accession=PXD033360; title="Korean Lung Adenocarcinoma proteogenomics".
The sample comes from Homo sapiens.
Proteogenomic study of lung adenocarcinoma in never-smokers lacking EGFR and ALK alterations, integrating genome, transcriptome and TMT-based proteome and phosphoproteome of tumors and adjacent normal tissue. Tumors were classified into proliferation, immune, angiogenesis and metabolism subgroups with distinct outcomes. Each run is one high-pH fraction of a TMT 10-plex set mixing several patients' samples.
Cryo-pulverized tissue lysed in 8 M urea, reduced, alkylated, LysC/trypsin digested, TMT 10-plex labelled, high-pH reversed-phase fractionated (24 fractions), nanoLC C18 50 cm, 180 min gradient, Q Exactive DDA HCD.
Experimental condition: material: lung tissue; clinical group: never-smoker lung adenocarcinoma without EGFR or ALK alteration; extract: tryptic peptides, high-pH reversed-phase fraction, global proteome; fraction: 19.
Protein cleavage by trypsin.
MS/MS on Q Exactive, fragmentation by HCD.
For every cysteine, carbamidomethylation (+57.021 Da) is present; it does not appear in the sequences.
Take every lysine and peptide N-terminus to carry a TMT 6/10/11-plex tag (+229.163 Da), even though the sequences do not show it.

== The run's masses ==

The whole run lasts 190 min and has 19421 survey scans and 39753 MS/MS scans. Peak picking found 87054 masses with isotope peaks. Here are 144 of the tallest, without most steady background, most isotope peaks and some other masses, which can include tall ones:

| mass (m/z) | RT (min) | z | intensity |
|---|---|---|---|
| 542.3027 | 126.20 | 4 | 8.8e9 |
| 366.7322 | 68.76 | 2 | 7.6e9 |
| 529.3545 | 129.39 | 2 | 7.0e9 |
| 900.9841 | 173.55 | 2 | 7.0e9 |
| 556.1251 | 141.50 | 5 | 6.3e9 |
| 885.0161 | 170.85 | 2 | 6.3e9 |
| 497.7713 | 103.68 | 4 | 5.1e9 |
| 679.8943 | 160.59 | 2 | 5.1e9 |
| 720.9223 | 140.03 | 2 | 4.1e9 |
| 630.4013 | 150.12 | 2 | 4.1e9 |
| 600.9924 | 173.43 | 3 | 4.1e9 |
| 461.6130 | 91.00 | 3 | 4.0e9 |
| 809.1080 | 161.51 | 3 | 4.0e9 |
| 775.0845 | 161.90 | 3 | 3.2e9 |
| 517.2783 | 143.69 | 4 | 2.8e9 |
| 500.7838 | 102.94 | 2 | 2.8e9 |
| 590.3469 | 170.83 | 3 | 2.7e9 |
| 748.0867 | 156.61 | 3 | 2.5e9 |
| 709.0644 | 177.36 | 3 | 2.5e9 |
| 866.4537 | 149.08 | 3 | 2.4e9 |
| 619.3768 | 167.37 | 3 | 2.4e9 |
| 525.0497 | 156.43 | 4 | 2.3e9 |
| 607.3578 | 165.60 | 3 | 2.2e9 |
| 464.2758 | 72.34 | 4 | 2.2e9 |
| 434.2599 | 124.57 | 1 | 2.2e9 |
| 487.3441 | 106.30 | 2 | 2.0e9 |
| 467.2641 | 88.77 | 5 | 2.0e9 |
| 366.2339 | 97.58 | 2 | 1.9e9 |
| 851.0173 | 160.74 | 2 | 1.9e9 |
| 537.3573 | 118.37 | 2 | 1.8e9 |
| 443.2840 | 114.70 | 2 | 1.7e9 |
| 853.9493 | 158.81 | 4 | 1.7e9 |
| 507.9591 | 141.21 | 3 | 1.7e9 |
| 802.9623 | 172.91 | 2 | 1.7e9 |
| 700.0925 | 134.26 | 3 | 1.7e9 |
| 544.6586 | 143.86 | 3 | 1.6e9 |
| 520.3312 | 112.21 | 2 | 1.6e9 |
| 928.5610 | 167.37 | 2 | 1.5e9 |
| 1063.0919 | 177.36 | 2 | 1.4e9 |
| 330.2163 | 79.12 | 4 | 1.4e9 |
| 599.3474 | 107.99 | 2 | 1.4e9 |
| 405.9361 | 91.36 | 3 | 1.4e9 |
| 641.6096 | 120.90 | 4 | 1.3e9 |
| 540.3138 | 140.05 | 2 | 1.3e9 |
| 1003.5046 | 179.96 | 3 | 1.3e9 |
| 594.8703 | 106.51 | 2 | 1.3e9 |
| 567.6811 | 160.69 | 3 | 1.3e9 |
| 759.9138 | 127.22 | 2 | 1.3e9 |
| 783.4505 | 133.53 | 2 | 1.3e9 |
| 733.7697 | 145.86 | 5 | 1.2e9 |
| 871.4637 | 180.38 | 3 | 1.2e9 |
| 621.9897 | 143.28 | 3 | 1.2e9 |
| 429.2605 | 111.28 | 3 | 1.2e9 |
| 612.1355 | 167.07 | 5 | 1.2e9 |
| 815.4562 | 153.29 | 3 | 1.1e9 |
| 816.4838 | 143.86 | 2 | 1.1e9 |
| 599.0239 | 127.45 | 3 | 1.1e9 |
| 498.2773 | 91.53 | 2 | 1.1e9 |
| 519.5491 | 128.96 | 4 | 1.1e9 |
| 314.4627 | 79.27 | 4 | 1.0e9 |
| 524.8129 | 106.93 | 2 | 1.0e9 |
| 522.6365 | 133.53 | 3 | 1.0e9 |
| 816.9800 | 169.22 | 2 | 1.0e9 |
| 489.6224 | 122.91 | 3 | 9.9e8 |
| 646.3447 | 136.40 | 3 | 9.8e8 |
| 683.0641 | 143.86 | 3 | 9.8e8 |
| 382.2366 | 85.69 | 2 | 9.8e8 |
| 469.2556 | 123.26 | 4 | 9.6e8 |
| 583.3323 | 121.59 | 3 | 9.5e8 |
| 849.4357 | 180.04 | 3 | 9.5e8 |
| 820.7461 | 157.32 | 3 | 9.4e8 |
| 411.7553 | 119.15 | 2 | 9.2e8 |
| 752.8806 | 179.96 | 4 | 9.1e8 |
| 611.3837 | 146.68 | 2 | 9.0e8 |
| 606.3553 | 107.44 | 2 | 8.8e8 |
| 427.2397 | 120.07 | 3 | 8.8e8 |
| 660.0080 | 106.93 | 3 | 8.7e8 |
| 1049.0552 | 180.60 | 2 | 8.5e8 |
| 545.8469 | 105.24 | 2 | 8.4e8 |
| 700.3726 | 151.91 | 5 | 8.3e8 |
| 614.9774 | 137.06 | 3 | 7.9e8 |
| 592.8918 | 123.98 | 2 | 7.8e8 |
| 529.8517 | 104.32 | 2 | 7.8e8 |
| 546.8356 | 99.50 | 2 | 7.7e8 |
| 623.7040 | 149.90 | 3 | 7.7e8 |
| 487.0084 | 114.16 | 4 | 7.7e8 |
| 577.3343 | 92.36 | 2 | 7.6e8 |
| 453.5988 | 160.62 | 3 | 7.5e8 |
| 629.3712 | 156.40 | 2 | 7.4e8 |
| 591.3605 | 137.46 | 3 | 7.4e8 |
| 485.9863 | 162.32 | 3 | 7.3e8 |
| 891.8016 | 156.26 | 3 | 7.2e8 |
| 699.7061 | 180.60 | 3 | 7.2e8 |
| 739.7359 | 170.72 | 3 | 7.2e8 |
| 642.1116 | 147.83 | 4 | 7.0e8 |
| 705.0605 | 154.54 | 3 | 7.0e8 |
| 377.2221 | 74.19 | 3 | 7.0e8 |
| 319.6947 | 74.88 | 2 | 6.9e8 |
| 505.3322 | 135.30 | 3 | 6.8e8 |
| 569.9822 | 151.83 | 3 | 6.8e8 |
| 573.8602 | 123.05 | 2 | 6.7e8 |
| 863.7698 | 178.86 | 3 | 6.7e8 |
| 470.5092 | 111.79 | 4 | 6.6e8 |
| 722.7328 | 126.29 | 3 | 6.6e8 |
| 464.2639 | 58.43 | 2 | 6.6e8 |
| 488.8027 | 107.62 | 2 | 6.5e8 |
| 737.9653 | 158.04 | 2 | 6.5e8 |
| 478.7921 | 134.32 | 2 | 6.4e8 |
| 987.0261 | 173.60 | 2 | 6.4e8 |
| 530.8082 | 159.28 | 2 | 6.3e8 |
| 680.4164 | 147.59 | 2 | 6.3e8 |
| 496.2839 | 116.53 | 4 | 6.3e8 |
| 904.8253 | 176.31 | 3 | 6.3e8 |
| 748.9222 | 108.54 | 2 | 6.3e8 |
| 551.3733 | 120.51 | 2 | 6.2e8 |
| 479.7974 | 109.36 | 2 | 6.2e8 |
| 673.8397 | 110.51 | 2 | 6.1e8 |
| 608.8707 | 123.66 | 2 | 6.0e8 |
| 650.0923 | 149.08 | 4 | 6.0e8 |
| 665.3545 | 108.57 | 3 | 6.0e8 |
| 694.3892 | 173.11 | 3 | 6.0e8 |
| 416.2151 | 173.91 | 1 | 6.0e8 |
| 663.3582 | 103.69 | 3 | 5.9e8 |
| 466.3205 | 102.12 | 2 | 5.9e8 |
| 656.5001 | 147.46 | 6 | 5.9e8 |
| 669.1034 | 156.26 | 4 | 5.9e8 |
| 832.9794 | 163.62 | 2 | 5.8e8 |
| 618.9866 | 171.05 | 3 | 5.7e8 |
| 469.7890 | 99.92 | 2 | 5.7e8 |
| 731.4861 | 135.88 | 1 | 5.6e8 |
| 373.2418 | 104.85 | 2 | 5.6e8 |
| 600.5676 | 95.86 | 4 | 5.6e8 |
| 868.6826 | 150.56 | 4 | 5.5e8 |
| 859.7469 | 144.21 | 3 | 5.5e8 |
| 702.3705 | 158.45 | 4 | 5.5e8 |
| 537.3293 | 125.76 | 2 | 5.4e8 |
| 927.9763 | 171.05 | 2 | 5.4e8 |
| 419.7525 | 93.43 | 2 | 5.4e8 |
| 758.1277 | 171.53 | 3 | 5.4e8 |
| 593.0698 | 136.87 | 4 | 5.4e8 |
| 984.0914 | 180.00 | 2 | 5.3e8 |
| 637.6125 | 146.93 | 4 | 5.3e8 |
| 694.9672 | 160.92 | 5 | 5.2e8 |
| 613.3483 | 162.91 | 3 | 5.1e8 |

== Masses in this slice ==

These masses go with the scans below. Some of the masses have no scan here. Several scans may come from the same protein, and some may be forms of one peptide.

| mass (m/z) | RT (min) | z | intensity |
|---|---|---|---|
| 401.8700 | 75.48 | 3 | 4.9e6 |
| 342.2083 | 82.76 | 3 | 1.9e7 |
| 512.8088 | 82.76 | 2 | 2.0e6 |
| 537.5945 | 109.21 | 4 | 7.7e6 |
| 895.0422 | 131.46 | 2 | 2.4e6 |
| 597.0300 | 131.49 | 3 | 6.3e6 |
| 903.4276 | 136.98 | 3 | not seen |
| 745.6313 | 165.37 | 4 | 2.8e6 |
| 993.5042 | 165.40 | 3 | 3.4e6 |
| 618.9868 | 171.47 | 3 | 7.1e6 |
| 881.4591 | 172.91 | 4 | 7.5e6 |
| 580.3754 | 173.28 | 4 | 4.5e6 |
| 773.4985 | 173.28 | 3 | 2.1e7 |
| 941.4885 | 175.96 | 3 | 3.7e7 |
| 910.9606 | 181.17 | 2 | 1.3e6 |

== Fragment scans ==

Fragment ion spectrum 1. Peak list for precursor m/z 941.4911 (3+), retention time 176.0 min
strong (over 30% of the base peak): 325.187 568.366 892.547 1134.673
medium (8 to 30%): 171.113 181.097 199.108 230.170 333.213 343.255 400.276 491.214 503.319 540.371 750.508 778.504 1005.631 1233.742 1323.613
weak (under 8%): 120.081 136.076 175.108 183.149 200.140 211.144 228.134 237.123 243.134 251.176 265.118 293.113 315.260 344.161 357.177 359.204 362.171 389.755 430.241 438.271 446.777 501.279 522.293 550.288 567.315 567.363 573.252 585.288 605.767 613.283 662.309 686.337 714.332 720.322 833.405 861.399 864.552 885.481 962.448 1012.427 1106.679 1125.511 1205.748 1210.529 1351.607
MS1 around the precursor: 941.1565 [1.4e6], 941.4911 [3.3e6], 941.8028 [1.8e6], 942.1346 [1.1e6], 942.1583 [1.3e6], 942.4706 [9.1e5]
Peaks accounted for: 175.108 y2 +VG, 343.255 b1 +L, 400.276 b2 +G, 568.366 b4 +PA, 778.504 b6 +PL, 892.547 b7 +N, 1005.631 b8 +L, 1134.673 b9 +E, 1233.742 b10 +V, 1210.529 y11-H2O, 315.260 a1, 540.371 a4, 750.508 a6, 864.552 a7, 1106.679 a9, 1205.748 a10, 171.113 PT-CO internal, 181.097 PT-H2O internal, 183.149 PL-CO internal, 199.108 PT internal, 200.140 LN-CO internal, 211.144 PL internal, 228.134 LN internal, 237.123 TY-CO internal, 243.134 LE internal, 265.118 TY internal, 293.113 YE internal, 325.187 PLN internal, 344.161 PTY-H2O internal, 357.177 NLE internal, 362.171 PTY internal, 438.271 PLNL internal, 491.214 PTYE internal, 567.315 PLNLE internal, 120.081 immonium F, 136.076 immonium Y, 230.170 whole tag
Rank 1: LGPAPLNLEVPTYEFTSDDM[Oxidation]VIVG
Confidence: 0.90

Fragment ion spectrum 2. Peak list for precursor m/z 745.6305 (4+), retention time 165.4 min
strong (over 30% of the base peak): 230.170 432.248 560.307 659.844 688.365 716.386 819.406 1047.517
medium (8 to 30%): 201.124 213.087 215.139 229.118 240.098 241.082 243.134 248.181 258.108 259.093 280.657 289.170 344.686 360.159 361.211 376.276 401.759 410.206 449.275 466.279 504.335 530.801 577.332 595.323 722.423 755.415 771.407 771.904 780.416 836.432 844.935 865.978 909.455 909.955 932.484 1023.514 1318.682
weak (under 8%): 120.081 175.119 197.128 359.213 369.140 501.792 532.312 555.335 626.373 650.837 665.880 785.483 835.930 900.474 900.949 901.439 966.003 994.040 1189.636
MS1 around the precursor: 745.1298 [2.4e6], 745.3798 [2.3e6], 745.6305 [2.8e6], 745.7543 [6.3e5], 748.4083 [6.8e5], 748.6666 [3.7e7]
Peaks accounted for: 376.276 y1 +K, 504.335 y2 +Q, 401.759 y5²⁺ +AAR, 466.279 y6²⁺ +E, 530.801 y7²⁺ +E, 1189.636 y8 +E, 595.323 y8²⁺, 1318.682 y9 +E, 659.844 y9²⁺, 716.386 y10²⁺ +L, 780.416 y11²⁺ +Q, 844.935 y12²⁺ +E, 909.455 y13²⁺ +E, 966.003 y14²⁺ +L, 1023.514 y15²⁺ +D, 361.211 b1 +M, 432.248 b2 +A, 560.307 b3 +Q, 688.365 b4 +Q, 819.406 b5 +M, 932.484 b6 +L, 1047.517 b7 +D, 785.483 y5-NH3, 650.837 y9-H2O²⁺, 771.407 y11-H2O²⁺, 771.904 y11-NH3²⁺, 835.930 y12-H2O²⁺, 900.949 y13-NH3²⁺, 532.312 a3, 201.124 LD-CO internal, 215.139 LE-CO internal, 229.118 LD internal, 240.098 EQ-H2O internal, 241.082 EE-H2O internal, 243.134 LE internal, 258.108 EQ internal, 259.093 EE internal, 360.159 MLD internal, 230.170 whole tag, 836.432 y12-H2O²⁺ isotope, 909.955 y13²⁺ isotope
Rank 1: MAQQMLDLEEQLEEEEAARQK via the M+2 peak
Confidence: 0.99

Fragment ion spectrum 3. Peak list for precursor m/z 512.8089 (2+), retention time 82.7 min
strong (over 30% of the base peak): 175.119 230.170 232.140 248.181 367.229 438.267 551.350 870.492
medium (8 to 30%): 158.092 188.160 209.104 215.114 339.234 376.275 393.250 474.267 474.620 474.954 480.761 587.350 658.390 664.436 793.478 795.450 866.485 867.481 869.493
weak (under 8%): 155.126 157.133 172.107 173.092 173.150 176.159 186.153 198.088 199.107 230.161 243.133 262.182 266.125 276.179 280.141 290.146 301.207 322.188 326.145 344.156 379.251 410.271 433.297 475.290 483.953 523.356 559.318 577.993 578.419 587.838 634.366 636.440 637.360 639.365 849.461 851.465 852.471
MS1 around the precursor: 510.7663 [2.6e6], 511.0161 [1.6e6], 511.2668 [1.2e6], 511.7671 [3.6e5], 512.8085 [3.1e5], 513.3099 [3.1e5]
Peaks accounted for: 175.119 y1 +R, 232.140 y2 +G, 474.267 y4 +LE, 587.350 y5 +L, 658.390 y6 +A, 367.229 b1 +H, 438.267 b2 +A, 551.350 b3 +L, 664.436 b4 +L, 793.478 b5 +E, 158.092 y1-NH3, 215.114 y2-NH3, 344.156 y3-NH3, 339.234 a1, 410.271 a2, 523.356 a3, 636.440 a4, 243.133 LE internal, 230.170 whole tag
Rank 1: HALLEGR
Confidence: 0.99

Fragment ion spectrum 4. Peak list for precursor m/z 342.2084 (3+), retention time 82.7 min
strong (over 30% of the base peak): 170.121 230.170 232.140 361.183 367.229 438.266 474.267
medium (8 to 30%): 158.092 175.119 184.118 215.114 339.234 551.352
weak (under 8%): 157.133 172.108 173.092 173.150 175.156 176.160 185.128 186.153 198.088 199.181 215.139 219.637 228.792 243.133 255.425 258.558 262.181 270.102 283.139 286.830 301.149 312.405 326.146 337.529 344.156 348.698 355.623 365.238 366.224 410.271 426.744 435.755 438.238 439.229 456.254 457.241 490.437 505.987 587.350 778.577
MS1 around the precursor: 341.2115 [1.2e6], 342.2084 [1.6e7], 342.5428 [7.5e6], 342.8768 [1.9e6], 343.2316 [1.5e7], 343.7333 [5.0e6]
The same neutral mass as scan 3, in a different charge state and at about the same time. The peaks in common include scan 3's b1, b2, b3, y1, y2, y4 and y5.
Peaks accounted for: 175.119 y1 +R, 232.140 y2 +G, 361.183 y3 +E, 474.267 y4 +L, 587.350 y5 +L, 367.229 b1 +H, 184.118 b1²⁺, 438.266 b2 +A, 219.637 b2²⁺, 551.352 b3 +L, 158.092 y1-NH3, 215.114 y2-NH3, 344.156 y3-NH3, 456.254 y4-H2O, 457.241 y4-NH3, 339.234 a1, 410.271 a2, 157.133 AL-CO internal, 185.128 AL internal, 215.139 LE-CO internal, 243.133 LE internal, 230.170 whole tag
Rank 1: HALLEGR
Confidence: 0.99

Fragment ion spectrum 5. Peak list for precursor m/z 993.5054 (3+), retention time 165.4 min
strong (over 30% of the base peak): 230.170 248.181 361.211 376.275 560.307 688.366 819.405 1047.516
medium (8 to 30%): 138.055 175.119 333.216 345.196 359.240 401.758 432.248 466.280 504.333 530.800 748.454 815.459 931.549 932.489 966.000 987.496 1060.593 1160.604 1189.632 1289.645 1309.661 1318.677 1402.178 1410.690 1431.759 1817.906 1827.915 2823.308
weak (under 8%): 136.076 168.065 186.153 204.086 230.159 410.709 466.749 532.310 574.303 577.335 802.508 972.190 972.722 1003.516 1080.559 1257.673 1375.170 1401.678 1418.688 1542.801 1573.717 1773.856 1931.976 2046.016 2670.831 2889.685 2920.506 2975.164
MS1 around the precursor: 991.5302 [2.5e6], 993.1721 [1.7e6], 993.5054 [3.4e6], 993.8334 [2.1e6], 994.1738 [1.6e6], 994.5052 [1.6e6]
Peaks accounted for: 376.275 y1 +K, 504.333 y2 +Q, 802.508 y5 +AAR, 401.758 y5²⁺, 931.549 y6 +E, 466.280 y6²⁺, 1060.593 y7 +E, 530.800 y7²⁺, 1189.632 y8 +E, 1318.677 y9 +E, 1431.759 y10 +L, 1817.906 y13 +EEQ, 966.000 y14²⁺ +L, 2046.016 y15 +D, 361.211 b1 +M, 432.248 b2 +A, 560.307 b3 +Q, 688.366 b4 +Q, 819.405 b5 +M, 932.489 b6 +L, 1047.516 b7 +D, 1160.604 b8 +L, 1289.645 b9 +E, 1418.688 b10 +E, 1542.801 y11-NH3, 333.216 a1, 532.310 a3, 987.496 prec-NH3³⁺, 230.170 whole tag
Rank 1: MAQQMLDLEEQLEEEEAARQK via the M+1 peak
Confidence: 0.99

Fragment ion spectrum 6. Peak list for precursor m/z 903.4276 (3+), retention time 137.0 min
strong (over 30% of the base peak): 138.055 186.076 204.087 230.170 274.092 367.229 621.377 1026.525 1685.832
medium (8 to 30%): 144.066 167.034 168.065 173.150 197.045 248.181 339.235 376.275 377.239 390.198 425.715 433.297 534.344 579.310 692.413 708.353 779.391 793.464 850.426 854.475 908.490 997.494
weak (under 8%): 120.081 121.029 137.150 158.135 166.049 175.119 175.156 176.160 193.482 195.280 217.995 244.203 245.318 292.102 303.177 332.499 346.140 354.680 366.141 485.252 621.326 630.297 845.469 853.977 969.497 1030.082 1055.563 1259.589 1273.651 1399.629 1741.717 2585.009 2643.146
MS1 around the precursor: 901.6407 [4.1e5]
Peaks accounted for: 376.275 y1 +K, 433.297 y2 +G, 534.344 y3 +T, 621.377 y4 +S, 692.413 y5 +A, 793.464 y6 +T, 908.490 y7 +D, 1055.563 y8 +F, 1273.651 y10 +AF, 1685.832 y14, 367.229 b1 +H, 579.310 b3 +PD, 708.353 b4 +E, 354.680 b4²⁺, 779.391 b5 +A, 390.198 b5²⁺, 850.426 b6 +A, 425.715 b6²⁺, 997.494 b7 +F, 1259.589 b9 +FD, 630.297 b9²⁺, 339.235 a1, 969.497 a7, 138.055 HexNAc fragment, 144.066 HexNAc fragment, 168.065 HexNAc-2H2O, 186.076 HexNAc-H2O, 204.087 HexNAc, 274.092 NeuAc-H2O, 292.102 NeuAc, 366.141 HexHexNAc, 1026.525 Y0²⁺, 120.081 immonium F, 230.170 whole tag
Rank 1: HPDEAAFFDTASTGK plus O-linked sugar of composition HexNAc1Hex1NeuAc1 (+656.228 Da), site not determined
Confidence: 0.90

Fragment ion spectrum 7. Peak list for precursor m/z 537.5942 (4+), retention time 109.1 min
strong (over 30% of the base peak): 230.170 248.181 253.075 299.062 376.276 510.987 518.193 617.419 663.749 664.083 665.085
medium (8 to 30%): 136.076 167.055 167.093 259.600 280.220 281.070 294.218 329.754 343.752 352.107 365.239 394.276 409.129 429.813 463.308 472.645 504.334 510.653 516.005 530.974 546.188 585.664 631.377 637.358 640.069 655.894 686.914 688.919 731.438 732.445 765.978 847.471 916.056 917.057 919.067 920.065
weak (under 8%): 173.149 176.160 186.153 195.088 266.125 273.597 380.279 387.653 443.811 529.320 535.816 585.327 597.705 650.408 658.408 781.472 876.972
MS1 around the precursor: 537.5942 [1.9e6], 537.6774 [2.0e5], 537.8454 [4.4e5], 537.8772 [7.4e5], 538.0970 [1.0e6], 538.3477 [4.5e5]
Peaks accounted for: 376.276 y1 +K, 504.334 y2 +Q, 617.419 y3 +I, 732.445 y4 +D, 847.471 y5 +D, 631.377 y7²⁺ +GK, 731.438 y9²⁺ +TV, 294.218 b1²⁺ +K, 343.752 b2²⁺ +V, 394.276 b3²⁺ +T, 443.811 b4²⁺ +V, 472.645 b7³⁺ +GKD, 765.978 b8²⁺ +D, 510.987 b8³⁺, 230.170 whole tag
Rank 1: KVTVGKDDIQK
Confidence: 0.99

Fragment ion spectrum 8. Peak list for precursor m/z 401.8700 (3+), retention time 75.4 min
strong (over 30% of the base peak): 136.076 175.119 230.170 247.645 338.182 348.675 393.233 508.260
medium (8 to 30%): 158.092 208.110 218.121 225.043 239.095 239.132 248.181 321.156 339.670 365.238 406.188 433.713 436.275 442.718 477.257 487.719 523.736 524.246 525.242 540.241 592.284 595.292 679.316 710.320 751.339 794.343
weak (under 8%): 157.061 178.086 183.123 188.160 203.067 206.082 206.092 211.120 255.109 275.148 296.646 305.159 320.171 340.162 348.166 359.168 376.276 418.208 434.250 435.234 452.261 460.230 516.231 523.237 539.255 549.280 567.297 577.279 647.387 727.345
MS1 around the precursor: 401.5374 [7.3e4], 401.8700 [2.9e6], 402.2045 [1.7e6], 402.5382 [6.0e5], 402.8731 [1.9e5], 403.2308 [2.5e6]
Peaks accounted for: 175.119 y1 +R, 338.182 y2 +Y, 247.645 y3²⁺ +R, 305.159 y4²⁺ +D, 348.675 y5²⁺ +S, 406.188 y6²⁺ +D, 393.233 b1 +Y, 508.260 b2 +D, 595.292 b3 +S, 710.320 b4 +D, 433.713 b5²⁺ +R, 158.092 y1-NH3, 320.171 y2-H2O, 321.156 y2-NH3, 477.257 y3-NH3, 239.132 y3-NH3²⁺, 592.284 y4-NH3, 296.646 y4-NH3²⁺, 679.316 y5-NH3, 339.670 y5-H2O²⁺, 340.162 y5-NH3²⁺, 794.343 y6-NH3, 577.279 b3-H2O, 365.238 a1, 567.297 a3, 203.067 DS internal, 359.168 SDR internal, 136.076 immonium Y, 230.170 whole tag
Rank 1: YDSDRYR
Confidence: 0.99

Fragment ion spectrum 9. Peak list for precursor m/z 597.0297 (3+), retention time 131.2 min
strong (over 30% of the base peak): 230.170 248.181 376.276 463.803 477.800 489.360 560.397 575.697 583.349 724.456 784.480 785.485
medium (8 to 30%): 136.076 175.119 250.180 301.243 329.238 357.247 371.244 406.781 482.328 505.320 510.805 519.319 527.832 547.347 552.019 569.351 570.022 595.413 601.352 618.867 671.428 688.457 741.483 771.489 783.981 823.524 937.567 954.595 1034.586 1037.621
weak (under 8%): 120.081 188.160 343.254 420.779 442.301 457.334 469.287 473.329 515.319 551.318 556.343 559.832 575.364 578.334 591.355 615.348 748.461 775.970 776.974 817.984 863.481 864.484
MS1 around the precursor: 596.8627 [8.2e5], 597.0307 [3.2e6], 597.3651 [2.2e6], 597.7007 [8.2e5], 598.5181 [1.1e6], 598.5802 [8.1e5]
Peaks accounted for: 376.276 y1 +K, 489.360 y2 +L, 560.397 y3 +A, 688.457 y4 +Q, 343.254 b1 +L, 250.180 b2²⁺ +R, 741.483 b4 +LE, 371.244 b4²⁺, 420.779 b5²⁺ +V, 954.595 b6 +N, 477.800 b6²⁺, 551.318 b7²⁺ +M[Oxidation], 615.348 b8²⁺ +Q, 671.428 y4-NH3, 771.489 y5-CH4SO, 482.328 b2-NH3, 595.413 b3-NH3, 724.456 b4-NH3, 823.524 b5-NH3, 937.567 b6-NH3, 469.287 b6-NH3²⁺, 575.697 prec-CH4SO³⁺, 591.355 prec-NH3³⁺, 230.170 whole tag
Rank 1: LRLEVNM[Oxidation]QALK
Confidence: 0.99

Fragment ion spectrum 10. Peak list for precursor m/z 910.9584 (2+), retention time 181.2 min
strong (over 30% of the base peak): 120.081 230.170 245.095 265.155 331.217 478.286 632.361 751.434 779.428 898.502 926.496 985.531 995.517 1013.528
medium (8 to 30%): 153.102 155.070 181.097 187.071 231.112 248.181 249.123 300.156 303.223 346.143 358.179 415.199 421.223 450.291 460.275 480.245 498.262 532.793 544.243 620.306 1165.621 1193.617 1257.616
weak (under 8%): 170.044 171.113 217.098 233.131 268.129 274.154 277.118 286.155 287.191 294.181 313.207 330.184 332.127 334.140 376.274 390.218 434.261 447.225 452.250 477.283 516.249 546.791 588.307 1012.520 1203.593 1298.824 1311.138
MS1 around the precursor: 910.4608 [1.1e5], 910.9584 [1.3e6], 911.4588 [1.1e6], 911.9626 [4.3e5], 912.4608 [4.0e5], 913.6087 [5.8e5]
Peaks accounted for: 265.155 y2 +FV, 331.217 b1 +T, 478.286 b2 +F, 632.361 b4 +PG, 779.428 b5 +F, 926.496 b6 +F, 1013.528 b7 +S, 1257.616 b9 +PM[Oxidation], 460.275 b2-H2O, 995.517 b7-H2O, 1193.617 b9-CH4SO, 303.223 a1, 450.291 a2, 751.434 a5, 898.502 a6, 985.531 a7, 171.113 LG internal, 187.071 GE internal, 217.098 PM[Oxidation]-CO internal, 245.095 PM[Oxidation] internal, 249.123 EF-CO internal, 277.118 EF internal, 300.156 LGE internal, 332.127 SPM[Oxidation] internal, 334.140 GEF internal, 358.179 PM[Oxidation]L internal, 415.199 PM[Oxidation]LG internal, 447.225 LGEF internal, 544.243 PM[Oxidation]LGE internal, 120.081 immonium F, 230.170 whole tag
Rank 1: TFPGFFSPM[Oxidation]LGEFV
Confidence: 0.85
Could also be: TFPGFFSP[Oxidation]MLGEFV [0.10]
The doubt is over which residue is modified.

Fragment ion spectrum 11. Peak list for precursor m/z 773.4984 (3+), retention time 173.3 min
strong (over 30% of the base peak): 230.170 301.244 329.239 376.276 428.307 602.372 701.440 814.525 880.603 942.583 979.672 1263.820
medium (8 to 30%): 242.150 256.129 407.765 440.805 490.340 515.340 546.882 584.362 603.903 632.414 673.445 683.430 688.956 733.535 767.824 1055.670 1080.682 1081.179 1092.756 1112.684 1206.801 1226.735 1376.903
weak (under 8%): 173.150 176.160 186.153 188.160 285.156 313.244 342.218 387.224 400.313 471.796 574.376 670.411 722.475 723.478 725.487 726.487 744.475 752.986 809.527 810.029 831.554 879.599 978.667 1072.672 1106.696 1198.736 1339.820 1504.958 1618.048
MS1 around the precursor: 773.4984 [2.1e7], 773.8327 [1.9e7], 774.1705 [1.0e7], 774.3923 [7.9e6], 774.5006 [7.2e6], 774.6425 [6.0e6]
Peaks accounted for: 376.276 y1 +K, 733.535 y2 +K, 880.603 y3 +F, 440.805 y3²⁺, 979.672 y4 +V, 490.340 y4²⁺, 1092.756 y5 +I, 546.882 y5²⁺, 1206.801 y6 +N, 603.903 y6²⁺, 1263.820 y7 +G, 632.414 y7²⁺, 1376.903 y8 +L, 688.956 y8²⁺, 1504.958 y9 +Q, 752.986 y9²⁺, 1618.048 y10 +L, 809.527 y10²⁺, 329.239 b1 +V, 428.307 b2 +V, 515.340 b3 +S, 602.372 b4 +S, 701.440 b5 +V, 814.525 b6 +L, 942.583 b7 +Q, 1055.670 b8 +L, 1112.684 b9 +G, 1226.735 b10 +N, 1339.820 b11 +I, 744.475 y9-NH3²⁺, 584.362 b4-H2O, 683.430 b5-H2O, 301.244 a1, 400.313 a2, 574.376 a4, 673.445 a5, 1198.736 a10, 767.824 prec-NH3³⁺, 242.150 LQ internal, 285.156 LGN internal, 387.224 SSVL internal, 230.170 whole tag, 810.029 y10²⁺ isotope
Rank 1: VVSSVLQLGNIVFKK
Confidence: 0.99

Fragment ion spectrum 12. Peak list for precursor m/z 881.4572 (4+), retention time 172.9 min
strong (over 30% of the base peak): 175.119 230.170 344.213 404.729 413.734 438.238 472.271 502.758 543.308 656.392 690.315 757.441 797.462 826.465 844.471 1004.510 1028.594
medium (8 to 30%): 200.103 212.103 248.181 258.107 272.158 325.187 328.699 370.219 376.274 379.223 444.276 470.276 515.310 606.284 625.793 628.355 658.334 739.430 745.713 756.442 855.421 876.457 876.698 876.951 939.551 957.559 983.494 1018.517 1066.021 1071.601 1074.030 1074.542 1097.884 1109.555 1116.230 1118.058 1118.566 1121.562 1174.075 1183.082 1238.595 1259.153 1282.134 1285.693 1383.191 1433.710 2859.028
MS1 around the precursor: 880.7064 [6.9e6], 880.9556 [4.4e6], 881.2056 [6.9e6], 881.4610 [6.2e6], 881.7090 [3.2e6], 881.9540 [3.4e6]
Peaks accounted for: 175.119 y1 +R, 606.284 y5, 438.238 y7²⁺ +LR, 1004.510 y8 +E, 502.758 y8²⁺, 625.793 y10²⁺ +MD, 690.315 y11²⁺ +E, 1018.517 y15²⁺, 1118.566 y17²⁺ +AQ[Deamidated], 1183.082 y18²⁺ +E, 855.421 y20³⁺ +AQ, 344.213 b1 +N, 472.271 b2 +Q, 543.308 b3 +A, 656.392 b4 +L, 757.441 b5 +T, 844.471 b6 +S, 957.559 b7 +L, 1028.594 b8 +A, 1285.693 b10 +QE, 1071.601 b16²⁺, 1259.153 b19²⁺ +EMD, 1116.230 b26³⁺, 1074.030 y16-H2O²⁺, 1109.555 y17-H2O²⁺, 1174.075 y18-H2O²⁺, 1238.595 y19-NH3²⁺, 739.430 b5-H2O, 826.465 b6-H2O, 939.551 b7-H2O, 444.276 a2, 515.310 a3, 876.457 prec-H2O⁴⁺, 876.698 prec-NH3⁴⁺, 200.103 QA internal, 258.107 QE internal, 272.158 SLA internal, 230.170 whole tag, 876.951 prec-NH3⁴⁺ isotope
Rank 1: NQALTSLAQEAQ[Deamidated]ALKDEMDELRQSSER via the M+2 peak
Confidence: 0.50
Could also be: NQALTSLAQEAQALKDEMDELRQSSER via the M+3 peak [0.35]
The extra dalton could be deamidation or an isotope peak.

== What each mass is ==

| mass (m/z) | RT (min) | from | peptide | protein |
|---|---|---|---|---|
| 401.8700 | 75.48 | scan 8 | YDSDRYR | EIF4B |
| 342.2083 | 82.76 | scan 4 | HALLEGR | LRPAP1 |
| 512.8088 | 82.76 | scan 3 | HALLEGR | LRPAP1 |
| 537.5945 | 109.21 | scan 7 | KVTVGKDDIQK | MYH11 |
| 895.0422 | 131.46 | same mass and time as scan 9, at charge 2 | LRLEVNM[Oxidation]QALK | MYH11 |
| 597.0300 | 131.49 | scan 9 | LRLEVNM[Oxidation]QALK | MYH11 |
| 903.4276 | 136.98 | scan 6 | HPDEAAFFDTASTGK with O-linked sugar of composition HexNAc1Hex1NeuAc1 (+656.228 Da) (unlocalised) | FGA |
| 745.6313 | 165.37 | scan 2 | MAQQMLDLEEQLEEEEAARQK via the M+2 peak | MYH11 |
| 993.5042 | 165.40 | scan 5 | MAQQMLDLEEQLEEEEAARQK via the M+1 peak | MYH11 |
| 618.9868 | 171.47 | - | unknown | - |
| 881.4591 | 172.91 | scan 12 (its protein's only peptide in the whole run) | NQALTSLAQEAQ[Deamidated]ALKDEMDELRQSSER via the M+2 peak (uncertain) | HOOK2 (rests on one peptide) |
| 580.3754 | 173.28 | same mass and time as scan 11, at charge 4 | VVSSVLQLGNIVFKK | MYH11 |
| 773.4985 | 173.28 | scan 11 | VVSSVLQLGNIVFKK | MYH11 |
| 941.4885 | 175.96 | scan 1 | LGPAPLNLEVPTYEFTSDDM[Oxidation]VIVG | UQCRFS1 |
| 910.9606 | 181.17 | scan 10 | TFPGFFSPM[Oxidation]LGEFV (site uncertain) | FGA |

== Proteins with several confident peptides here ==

- Scans 2, 5, 7, 9 and 11: 4 peptides of Myosin-11 (MYH11, P35749). These scans cover residues 68-78, 349-363, 948-968 and 1563-1573 of its 1972 residues.
- Scans 6 and 10: 2 peptides of Fibrinogen alpha chain (FGA, P02671). These scans cover residues 513-541 of its 866 residues.